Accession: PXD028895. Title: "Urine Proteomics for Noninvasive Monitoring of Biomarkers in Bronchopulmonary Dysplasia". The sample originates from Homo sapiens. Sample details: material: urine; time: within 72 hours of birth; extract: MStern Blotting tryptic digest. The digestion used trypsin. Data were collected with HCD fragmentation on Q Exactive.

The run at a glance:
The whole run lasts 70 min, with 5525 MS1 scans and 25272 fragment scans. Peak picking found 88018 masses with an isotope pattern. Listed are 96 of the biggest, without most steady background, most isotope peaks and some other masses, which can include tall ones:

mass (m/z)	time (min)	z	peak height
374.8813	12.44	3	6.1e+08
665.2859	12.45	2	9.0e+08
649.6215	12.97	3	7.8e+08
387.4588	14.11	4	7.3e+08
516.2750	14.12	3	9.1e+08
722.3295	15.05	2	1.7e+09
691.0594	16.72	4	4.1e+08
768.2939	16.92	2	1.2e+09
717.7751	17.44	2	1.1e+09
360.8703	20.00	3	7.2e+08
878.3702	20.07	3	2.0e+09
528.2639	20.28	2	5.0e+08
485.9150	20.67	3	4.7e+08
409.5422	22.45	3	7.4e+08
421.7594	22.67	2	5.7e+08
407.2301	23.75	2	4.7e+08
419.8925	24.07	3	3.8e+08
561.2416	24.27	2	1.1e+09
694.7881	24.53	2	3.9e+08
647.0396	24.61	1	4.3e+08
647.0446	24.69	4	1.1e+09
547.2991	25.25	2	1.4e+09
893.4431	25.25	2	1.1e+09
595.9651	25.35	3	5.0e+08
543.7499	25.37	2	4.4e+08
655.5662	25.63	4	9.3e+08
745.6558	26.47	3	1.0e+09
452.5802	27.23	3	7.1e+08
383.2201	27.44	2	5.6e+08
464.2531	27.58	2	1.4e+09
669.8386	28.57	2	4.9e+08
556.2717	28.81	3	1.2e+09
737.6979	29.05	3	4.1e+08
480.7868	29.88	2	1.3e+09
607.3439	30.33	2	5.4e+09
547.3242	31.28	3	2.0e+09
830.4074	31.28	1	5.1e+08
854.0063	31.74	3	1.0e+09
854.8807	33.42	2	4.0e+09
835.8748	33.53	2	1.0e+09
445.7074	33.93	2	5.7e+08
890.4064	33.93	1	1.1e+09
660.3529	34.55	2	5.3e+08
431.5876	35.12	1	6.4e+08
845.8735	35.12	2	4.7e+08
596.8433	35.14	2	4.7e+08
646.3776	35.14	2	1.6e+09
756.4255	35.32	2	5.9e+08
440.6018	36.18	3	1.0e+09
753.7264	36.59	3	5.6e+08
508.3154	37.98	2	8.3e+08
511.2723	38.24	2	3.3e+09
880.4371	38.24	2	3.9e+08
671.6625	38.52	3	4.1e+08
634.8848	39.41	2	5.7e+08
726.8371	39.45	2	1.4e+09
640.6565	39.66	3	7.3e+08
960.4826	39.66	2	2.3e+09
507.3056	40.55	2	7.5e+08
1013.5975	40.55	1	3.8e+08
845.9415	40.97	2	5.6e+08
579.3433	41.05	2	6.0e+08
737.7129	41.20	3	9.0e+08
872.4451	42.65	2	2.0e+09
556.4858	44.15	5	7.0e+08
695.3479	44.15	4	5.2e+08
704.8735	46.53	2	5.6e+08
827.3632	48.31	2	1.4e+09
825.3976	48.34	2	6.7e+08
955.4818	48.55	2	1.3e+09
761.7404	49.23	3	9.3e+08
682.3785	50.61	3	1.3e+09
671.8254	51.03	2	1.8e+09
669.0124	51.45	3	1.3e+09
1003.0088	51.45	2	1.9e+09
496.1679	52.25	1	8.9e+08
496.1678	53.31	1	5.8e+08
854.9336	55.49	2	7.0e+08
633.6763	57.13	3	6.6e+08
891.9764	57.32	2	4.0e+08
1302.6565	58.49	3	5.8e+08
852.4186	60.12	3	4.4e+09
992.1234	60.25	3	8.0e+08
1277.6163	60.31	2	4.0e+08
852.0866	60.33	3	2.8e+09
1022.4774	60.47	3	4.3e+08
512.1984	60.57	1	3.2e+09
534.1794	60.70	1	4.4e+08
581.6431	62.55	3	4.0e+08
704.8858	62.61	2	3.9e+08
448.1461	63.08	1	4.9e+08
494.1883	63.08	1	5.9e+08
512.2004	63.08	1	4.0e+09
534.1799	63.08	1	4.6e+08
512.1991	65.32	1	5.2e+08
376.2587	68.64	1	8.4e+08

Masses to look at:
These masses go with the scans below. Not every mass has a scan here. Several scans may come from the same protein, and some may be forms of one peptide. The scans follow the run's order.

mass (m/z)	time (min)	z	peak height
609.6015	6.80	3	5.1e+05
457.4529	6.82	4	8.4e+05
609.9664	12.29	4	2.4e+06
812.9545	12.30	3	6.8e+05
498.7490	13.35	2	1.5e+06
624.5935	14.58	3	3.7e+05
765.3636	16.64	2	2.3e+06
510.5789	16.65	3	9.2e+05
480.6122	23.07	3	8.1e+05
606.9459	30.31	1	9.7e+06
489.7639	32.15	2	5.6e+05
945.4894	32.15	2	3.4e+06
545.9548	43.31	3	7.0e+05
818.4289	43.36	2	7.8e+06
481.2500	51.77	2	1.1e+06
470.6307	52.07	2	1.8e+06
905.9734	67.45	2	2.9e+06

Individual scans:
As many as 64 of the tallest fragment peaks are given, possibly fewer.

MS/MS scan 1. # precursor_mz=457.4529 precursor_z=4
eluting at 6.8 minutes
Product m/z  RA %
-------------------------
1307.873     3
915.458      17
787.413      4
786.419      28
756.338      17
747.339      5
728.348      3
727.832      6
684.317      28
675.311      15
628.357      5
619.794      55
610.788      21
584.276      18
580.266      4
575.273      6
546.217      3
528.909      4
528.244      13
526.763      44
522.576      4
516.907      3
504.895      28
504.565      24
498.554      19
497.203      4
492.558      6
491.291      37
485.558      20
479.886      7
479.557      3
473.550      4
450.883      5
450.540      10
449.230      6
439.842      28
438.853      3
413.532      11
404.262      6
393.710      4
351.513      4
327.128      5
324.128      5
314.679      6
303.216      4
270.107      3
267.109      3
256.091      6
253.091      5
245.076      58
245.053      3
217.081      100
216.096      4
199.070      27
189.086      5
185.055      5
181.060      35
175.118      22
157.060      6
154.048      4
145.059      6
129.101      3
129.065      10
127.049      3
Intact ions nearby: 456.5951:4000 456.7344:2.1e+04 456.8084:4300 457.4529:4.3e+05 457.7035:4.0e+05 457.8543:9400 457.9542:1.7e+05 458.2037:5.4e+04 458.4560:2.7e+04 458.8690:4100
First choice: DEAGSEADHEGTHSTKR 0.99
Source protein: Fibrinogen alpha chain (FGA, P02671)
Annotation: 217.08 a(2), 245.08 b(2), 619.79 y(11)^2, 526.76 y(9)^2, 491.29 y(4), 684.32 y(12)^2, 504.90 y(14)^3+i, 786.42 y(7), 504.57 y(14)^3, 175.12 y(1), 610.79 y(11)-H2O^2, 485.56 y(13)^3, 584.28 y(10)^2, 915.46 y(8), 756.34 y(14)^2, 675.31 y(12)-H2O^2, 528.24 y(15)^3, 413.53 y(11)^3, 129.07 AG internal, 145.06 GS internal, 314.68 y(5)^2, 575.27 y(10)-H2O^2, 727.83 y(13)^2, 404.26 y(3), 449.23 y(8)-H2O^2, 253.09 DH internal, 628.36 y(5), 189.09 ST internal, 747.34 y(14)-H2O^2, 324.13 ADH internal, 351.51 y(9)^3, 216.10 AGS internal, 393.71 y(7)^2, 303.22 y(2), 267.11 HE internal, 127.05 GS-H2O internal

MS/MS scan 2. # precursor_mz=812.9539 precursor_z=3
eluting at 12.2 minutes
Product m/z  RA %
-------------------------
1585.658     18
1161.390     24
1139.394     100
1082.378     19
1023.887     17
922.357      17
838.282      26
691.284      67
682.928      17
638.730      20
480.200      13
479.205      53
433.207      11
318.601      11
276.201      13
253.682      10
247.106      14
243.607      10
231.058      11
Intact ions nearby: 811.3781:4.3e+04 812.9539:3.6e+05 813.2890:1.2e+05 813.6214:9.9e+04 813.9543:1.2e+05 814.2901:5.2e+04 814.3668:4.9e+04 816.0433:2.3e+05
First choice: DDC[Carbamidomethyl]SSHC[Carbamidomethyl]DLAHGC[Carbamidomethyl]C[Carbamidomethyl]APDGSC[Carbamidomethyl]R 0.90
Source protein: Protein delta homolog 2 (DLK2, Q6UY11)
Annotation: 1139.39 y(10), 691.28 y(6), 479.21 y(4), 838.28 b(14)^2, 1161.39 b(10), 638.73 y(11)^2, 1082.38 y(9), 682.93 y(18)^3, 922.36 y(8), 1023.89 y(18)^2, 231.06 b(2)

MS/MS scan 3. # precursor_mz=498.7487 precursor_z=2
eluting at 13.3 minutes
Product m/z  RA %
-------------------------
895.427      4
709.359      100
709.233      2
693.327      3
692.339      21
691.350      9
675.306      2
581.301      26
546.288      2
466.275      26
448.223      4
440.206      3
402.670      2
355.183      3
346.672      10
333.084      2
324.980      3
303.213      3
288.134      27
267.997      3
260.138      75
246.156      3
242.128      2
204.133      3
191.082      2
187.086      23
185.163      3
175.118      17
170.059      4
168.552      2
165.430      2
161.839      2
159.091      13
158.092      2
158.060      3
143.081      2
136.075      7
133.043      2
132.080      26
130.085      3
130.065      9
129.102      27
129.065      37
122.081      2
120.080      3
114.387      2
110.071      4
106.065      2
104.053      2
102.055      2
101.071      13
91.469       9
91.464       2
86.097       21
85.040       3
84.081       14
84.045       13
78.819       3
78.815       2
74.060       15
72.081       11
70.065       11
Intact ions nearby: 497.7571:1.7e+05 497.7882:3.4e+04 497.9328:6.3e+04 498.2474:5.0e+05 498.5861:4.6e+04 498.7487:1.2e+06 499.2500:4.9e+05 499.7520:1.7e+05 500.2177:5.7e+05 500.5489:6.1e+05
First choice: TWQDYKR 0.99
Source protein: Fibrinogen alpha chain (FGA, P02671)
Annotation: 709.36 y(5), 260.14 a(2), 288.13 b(2), 581.30 y(4), 466.28 y(3), 692.34 y(5)-NH3, 175.12 y(1), 74.06 a(1), 84.08 imm K-NH3, 159.09 imm W, 101.07 imm Q, 84.05 imm Q-NH3, 346.67 y(5)-NH3^2, 691.35 y(5)-H2O, 136.08 imm Y, 448.22 y(6)^2, 355.18 y(5)^2, 303.21 y(2), 158.09 y(1)-NH3

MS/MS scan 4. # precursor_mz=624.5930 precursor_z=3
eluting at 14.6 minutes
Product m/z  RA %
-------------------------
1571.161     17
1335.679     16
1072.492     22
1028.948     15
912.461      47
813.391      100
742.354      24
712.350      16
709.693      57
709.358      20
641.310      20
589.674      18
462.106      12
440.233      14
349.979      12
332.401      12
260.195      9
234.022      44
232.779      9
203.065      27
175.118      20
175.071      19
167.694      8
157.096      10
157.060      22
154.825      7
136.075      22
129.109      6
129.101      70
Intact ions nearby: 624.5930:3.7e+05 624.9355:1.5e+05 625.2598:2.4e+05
First choice: SDEGTYM[Oxidation]C[Carbamidomethyl]VATNSAGHR 0.99
Source protein: Roundabout homolog 4 (ROBO4, Q8WZ75)
Annotation: 813.39 y(8), 912.46 y(9), 203.07 b(2), 742.35 y(7), 136.08 imm Y, 1072.49 y(10), 175.12 y(1), 641.31 y(6), 175.07 a(2), 440.23 y(4)

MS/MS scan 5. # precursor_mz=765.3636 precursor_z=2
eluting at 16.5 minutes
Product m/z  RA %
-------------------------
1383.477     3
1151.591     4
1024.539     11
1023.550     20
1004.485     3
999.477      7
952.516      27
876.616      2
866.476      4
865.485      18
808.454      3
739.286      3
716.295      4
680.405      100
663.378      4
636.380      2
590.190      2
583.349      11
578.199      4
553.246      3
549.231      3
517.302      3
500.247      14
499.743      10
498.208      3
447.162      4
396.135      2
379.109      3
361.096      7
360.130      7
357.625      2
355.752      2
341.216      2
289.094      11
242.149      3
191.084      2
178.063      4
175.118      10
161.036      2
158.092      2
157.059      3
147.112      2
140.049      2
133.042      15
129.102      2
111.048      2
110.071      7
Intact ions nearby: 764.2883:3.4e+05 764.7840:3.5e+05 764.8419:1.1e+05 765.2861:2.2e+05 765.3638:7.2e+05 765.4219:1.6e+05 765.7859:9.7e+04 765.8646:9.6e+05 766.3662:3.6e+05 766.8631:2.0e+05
First choice: MSC[Carbamidomethyl]QASGQPPPTIR 0.99
Source protein: Roundabout homolog 4 (ROBO4, Q8WZ75)
Annotation: 680.41 y(6), 952.52 y(9), 1023.55 y(10), 865.49 y(8), 133.04 imm C(cam), 583.35 y(5), 289.09 C[Carbamidomethyl]Q internal, 175.12 y(1), 361.10 b(3)-H2O, 360.13 C[Carbamidomethyl]QA internal, 1151.59 y(11), 663.38 y(6)-NH3, 578.20 b(5), 447.16 SC[Carbamidomethyl]QA internal, 808.45 y(7), 379.11 b(3), 191.08 a(2), 158.09 y(1)-NH3

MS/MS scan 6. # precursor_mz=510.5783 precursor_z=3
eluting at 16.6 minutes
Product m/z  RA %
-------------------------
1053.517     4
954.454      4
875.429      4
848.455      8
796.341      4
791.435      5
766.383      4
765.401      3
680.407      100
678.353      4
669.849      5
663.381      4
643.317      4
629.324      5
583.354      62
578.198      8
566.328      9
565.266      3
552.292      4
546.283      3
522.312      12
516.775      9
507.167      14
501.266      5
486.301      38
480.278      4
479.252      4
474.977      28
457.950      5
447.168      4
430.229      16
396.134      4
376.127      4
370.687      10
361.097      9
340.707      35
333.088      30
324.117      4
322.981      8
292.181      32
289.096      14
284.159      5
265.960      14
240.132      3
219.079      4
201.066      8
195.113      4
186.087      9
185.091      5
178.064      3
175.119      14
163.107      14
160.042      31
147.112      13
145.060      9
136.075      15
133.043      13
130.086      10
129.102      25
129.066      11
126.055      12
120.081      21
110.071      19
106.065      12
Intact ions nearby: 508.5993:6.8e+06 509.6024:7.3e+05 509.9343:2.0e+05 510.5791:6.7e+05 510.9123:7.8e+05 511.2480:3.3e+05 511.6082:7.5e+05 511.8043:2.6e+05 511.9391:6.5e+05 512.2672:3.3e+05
Same neutral mass as scan 5, in a different charge state and at about the same time. Recurring here: scan 5's b(5), y(1), y(5) and y(6).
First choice: MSC[Carbamidomethyl]QASGQPPPTIR 0.99
Source protein: Roundabout homolog 4 (ROBO4, Q8WZ75)
Annotation: 680.41 y(6), 583.35 y(5), 486.30 y(4), 340.71 y(6)^2, 292.18 y(5)^2, 507.17 b(4), 289.10 C[Carbamidomethyl]Q internal, 175.12 y(1), 133.04 imm C(cam), 186.09 GQ internal, 361.10 b(3)-H2O, 145.06 SG internal, 566.33 y(5)-NH3, 201.07 b(2)-H2O, 848.46 y(8)-NH3, 578.20 b(5), 791.44 y(7)-NH3, 195.11 PP internal, 663.38 y(6)-NH3, 376.13 SC[Carbamidomethyl]Q internal, 219.08 b(2)

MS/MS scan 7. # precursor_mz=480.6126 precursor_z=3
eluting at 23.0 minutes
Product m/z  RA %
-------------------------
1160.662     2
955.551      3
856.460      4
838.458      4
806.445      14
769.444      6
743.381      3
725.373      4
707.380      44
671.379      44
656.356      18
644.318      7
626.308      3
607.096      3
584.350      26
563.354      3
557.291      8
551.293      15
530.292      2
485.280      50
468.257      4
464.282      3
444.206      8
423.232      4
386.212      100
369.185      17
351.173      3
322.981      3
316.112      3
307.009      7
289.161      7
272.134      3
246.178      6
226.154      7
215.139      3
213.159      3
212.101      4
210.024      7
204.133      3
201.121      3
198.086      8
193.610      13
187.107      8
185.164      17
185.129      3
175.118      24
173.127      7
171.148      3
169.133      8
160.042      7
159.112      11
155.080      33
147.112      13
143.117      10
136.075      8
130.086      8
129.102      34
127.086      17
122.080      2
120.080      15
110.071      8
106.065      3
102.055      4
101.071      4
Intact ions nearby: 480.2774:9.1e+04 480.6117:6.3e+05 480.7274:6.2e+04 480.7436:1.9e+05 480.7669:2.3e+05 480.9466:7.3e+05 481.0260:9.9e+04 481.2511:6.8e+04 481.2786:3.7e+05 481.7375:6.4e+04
First choice: VIKGEEISVVPNR 0.99
Source protein: Interleukin-36 receptor antagonist protein (IL36RN, Q9UBH0)
Annotation: 386.21 y(3), 485.28 y(4), 671.38 y(6), 584.35 y(5), 175.12 y(1), 656.36 b(6), 185.16 a(2), 369.19 y(3)-NH3, 193.61 y(3)^2, 159.11 SV-CO internal, 187.11 SV internal, 444.21 KGEE internal, 289.16 y(2), 173.13 IS-CO internal, 769.44 b(7), 838.46 b(8)-H2O, 102.06 imm E, 468.26 y(4)-NH3, 856.46 b(8), 212.10 PN internal, 272.13 y(2)-NH3, 213.16 b(2), 955.55 b(9), 201.12 IS internal, 316.11 GEE internal

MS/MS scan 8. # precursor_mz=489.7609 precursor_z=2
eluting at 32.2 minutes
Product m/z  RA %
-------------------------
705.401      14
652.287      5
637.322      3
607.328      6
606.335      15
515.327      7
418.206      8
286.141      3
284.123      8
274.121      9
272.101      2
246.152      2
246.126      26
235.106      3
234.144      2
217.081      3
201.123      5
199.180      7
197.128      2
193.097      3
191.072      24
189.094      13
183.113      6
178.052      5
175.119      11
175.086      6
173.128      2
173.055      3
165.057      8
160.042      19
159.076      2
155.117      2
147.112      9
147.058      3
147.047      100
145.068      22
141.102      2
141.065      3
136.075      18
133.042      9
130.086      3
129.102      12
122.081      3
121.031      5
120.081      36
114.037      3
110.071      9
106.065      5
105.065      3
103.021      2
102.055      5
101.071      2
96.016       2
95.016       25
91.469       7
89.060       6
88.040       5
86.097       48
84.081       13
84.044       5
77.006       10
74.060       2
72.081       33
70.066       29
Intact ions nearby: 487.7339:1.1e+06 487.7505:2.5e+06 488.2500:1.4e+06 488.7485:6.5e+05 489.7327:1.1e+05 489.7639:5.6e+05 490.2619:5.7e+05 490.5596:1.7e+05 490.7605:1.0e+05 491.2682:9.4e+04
First choice: C[Carbamidomethyl]LVGFVGAR 0.85
Source protein: Protein delta homolog 2 (DLK2, Q6UY11)
Annotation: 86.10 imm L/I, 120.08 imm F, 72.08 imm V, 246.13 a(2), 606.34 y(6), 705.40 y(7), 175.12 y(1), 274.12 b(2), 133.04 a(1), 246.15 y(2)

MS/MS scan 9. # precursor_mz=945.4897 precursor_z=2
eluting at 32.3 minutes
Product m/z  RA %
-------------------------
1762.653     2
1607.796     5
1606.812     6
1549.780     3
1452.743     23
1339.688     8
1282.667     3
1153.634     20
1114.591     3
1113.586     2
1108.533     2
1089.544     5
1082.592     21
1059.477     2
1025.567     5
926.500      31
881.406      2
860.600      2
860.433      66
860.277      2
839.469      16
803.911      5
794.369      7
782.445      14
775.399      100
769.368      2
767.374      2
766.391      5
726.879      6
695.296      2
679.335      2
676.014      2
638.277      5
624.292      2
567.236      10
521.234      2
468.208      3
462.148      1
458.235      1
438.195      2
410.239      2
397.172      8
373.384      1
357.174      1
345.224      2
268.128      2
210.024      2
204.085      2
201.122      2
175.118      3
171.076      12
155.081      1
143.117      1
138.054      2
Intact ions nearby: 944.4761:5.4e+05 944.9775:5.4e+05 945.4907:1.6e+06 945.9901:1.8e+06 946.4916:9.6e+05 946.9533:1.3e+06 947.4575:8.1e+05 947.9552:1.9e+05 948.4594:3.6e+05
First choice: GLP[Oxidation]GPP[Oxidation]GEAGVSGPP[Oxidation]GGIGLR 0.70
Source protein: Collagen alpha-3(IX) chain (COL9A3, Q14050), if the peptide is right
Annotation: 775.40 y(17)^2, 860.43 y(19)^2, 926.50 y(10), 1452.74 y(16), 1082.59 y(12), 1153.63 y(13), 839.47 y(9), 782.45 y(8), 171.08 P[Oxidation]G internal, 567.24 P[Oxidation]GPP[Oxidation]GE internal, 397.17 PP[Oxidation]GE internal, 1339.69 y(15), 726.88 y(16)^2, 1606.81 y(18), 766.39 y(17)-H2O^2, 1025.57 y(11), 803.91 y(18)^2, 175.12 y(1), 1549.78 y(17), 468.21 PP[Oxidation]GEA internal, 1282.67 y(14), 268.13 P[Oxidation]GP internal, 345.22 y(3), 1108.53 b(13), 438.20 P[Oxidation]GPP[Oxidation]G internal, 357.17 EAGV internal, 143.12 a(2), 155.08 GP internal

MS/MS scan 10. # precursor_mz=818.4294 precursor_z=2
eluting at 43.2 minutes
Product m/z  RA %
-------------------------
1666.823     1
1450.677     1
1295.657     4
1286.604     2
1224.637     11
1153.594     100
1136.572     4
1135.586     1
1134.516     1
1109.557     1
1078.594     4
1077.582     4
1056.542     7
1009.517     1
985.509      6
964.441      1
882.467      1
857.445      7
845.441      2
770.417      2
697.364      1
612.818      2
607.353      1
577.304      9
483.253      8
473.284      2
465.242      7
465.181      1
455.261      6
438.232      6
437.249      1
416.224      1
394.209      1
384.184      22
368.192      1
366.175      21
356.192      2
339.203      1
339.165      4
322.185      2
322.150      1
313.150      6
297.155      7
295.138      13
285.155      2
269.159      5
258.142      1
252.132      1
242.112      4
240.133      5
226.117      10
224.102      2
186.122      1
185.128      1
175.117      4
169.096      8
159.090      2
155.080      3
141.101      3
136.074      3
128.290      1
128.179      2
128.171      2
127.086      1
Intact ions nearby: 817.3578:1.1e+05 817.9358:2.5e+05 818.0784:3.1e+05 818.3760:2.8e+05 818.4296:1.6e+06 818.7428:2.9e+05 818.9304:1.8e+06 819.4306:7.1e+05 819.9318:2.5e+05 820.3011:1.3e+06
First choice: VSGPAAPAQSYTALFR 0.99
Source protein: Roundabout homolog 4 (ROBO4, Q8WZ75)
Annotation: 1153.59 y(10), 384.18 PAQS internal, 1224.64 y(11), 226.12 b(3)-H2O, 577.30 y(10)^2, 483.25 b(6), 169.10 b(2)-H2O, 857.45 y(7), 297.16 PAQ internal, 1056.54 y(9), 465.24 b(6)-H2O, 313.15 SGPA internal, 455.26 a(6), 985.51 y(8), 240.13 PAA internal, 1295.66 y(12), 175.12 y(1), 1136.57 y(10)-NH3, 242.11 SGP internal, 155.08 GP internal, 136.07 imm Y, 224.10 SGP-H2O internal, 612.82 y(11)^2, 322.19 y(2), 770.42 y(6), 607.35 y(5), 394.21 b(5)-H2O, 368.19 APAQ internal, 1135.59 y(10)-H2O, 127.09 GP-CO internal, 185.13 AL internal

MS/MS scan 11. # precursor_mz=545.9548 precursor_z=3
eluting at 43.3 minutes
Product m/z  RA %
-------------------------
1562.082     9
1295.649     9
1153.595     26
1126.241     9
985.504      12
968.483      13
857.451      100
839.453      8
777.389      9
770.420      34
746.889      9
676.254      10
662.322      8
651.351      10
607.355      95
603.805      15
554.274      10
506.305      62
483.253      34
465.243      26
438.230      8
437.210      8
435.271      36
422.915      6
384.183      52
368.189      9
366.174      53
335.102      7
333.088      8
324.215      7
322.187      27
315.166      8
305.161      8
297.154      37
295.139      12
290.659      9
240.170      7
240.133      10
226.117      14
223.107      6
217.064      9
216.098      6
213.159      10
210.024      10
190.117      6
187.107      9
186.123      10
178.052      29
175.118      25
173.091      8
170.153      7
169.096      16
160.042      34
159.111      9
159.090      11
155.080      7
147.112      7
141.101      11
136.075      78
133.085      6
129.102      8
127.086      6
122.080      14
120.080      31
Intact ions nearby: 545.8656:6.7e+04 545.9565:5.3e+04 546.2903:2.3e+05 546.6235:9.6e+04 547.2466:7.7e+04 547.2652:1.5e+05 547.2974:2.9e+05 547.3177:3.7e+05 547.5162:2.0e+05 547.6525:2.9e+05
The same neutral mass as scan 10, at another charge and at about the same time. The peaks in common include scan 10's y(1), y(2), y(5), y(6), y(7), y(8), y(10) and y(12).
First choice: VSGPAAPAQSYTALFR 0.99
Source protein: Roundabout homolog 4 (ROBO4, Q8WZ75)
Annotation: 857.45 y(7), 607.36 y(5), 136.08 imm Y, 506.31 y(4), 297.15 PAQ internal, 435.27 y(3), 483.25 b(6), 770.42 y(6), 120.08 imm F, 322.19 y(2), 1153.60 y(10), 465.24 b(6)-H2O, 175.12 y(1), 169.10 b(2)-H2O, 603.81 y(11)-H2O^2, 226.12 b(3)-H2O, 968.48 y(8)-NH3, 985.50 y(8), 651.35 b(8), 240.13 PAA internal, 187.11 b(2), 159.11 a(2), 1295.65 y(12), 368.19 APAQ internal, 305.16 y(2)-NH3, 173.09 TA internal, 839.45 y(7)-H2O, 155.08 GP internal, 127.09 GP-CO internal, 216.10 QS internal

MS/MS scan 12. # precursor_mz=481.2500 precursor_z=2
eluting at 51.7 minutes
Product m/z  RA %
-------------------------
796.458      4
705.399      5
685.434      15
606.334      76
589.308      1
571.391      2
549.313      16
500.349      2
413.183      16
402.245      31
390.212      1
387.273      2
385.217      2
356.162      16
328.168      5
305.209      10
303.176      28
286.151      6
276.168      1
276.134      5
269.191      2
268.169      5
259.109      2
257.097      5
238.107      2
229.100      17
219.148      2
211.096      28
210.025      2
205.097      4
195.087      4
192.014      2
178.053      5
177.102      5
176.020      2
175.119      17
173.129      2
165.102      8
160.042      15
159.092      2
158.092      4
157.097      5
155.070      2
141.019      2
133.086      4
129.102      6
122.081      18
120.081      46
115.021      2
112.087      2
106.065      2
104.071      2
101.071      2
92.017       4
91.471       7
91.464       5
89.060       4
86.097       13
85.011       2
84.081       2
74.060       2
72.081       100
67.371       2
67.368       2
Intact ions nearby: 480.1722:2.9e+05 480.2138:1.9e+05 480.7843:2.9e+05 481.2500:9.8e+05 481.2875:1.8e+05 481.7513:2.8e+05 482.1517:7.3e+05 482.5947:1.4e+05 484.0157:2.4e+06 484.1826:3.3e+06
Relative to scan 8, this peptide measures about 17.02 Da lighter. Shared peaks include scan 8's y(1), y(6) and y(7). Shifted by that mass: that scan's b(2) to 257.10.
First choice: C[Pyro-carbamidomethyl]LVGFVGAR 0.75
Source protein: Protein delta homolog 2 (DLK2, Q6UY11), if the peptide is right
Annotation: 72.08 imm V, 606.33 y(6), 120.08 imm F, 402.25 y(4), 303.18 y(3), 229.10 a(2), 175.12 y(1), 413.18 b(4), 549.31 y(5), 356.16 b(3), 86.10 imm L/I, 286.15 y(3)-NH3, 129.10 VG-CO internal, 705.40 y(7), 177.10 GF-CO internal, 157.10 VG internal, 257.10 b(2), 328.17 a(3), 158.09 y(1)-NH3, 205.10 GF internal, 385.22 y(4)-NH3, 112.09 imm R-NH3, 589.31 y(6)-NH3

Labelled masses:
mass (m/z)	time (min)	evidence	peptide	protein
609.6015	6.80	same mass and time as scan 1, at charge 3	DEAGSEADHEGTHSTKR	FGA
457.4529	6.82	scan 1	DEAGSEADHEGTHSTKR	FGA
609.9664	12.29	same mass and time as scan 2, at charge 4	DDC[Carbamidomethyl]SSHC[Carbamidomethyl]DLAHGC[Carbamidomethyl]C[Carbamidomethyl]APDGSC[Carbamidomethyl]R	DLK2
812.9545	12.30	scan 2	DDC[Carbamidomethyl]SSHC[Carbamidomethyl]DLAHGC[Carbamidomethyl]C[Carbamidomethyl]APDGSC[Carbamidomethyl]R	DLK2
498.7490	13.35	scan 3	TWQDYKR	FGA
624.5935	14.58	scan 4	SDEGTYM[Oxidation]C[Carbamidomethyl]VATNSAGHR	ROBO4
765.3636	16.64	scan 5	MSC[Carbamidomethyl]QASGQPPPTIR	ROBO4
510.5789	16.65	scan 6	MSC[Carbamidomethyl]QASGQPPPTIR	ROBO4
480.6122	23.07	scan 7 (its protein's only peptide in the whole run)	VIKGEEISVVPNR	IL36RN (rests on one peptide)
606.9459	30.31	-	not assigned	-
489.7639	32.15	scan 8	C[Carbamidomethyl]LVGFVGAR	DLK2
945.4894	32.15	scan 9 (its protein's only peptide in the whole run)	GLP[Oxidation]GPP[Oxidation]GEAGVSGPP[Oxidation]GGIGLR (uncertain)	COL9A3, if the peptide is right (rests on one peptide)
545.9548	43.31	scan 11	VSGPAAPAQSYTALFR	ROBO4
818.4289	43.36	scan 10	VSGPAAPAQSYTALFR	ROBO4
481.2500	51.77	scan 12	C[Pyro-carbamidomethyl]LVGFVGAR (uncertain)	DLK2, if the peptide is right
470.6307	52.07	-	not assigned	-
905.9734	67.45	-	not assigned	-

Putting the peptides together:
- Scans 1 and 3: 2 peptides of Fibrinogen alpha chain (FGA, P02671). These scans cover residues 605-621 and 688-694 of its 866 residues.
- Scans 2 and 8: 2 peptides of Protein delta homolog 2 (DLK2, Q6UY11). These scans cover residues 27-47 and 162-170 of its 383 residues. Scan 12 may belong here too.
- Scans 4, 5, 6, 10 and 11: 3 peptides of Roundabout homolog 4 (ROBO4, Q8WZ75). These scans cover residues 51-64, 200-216 and 270-285 of its 1007 residues.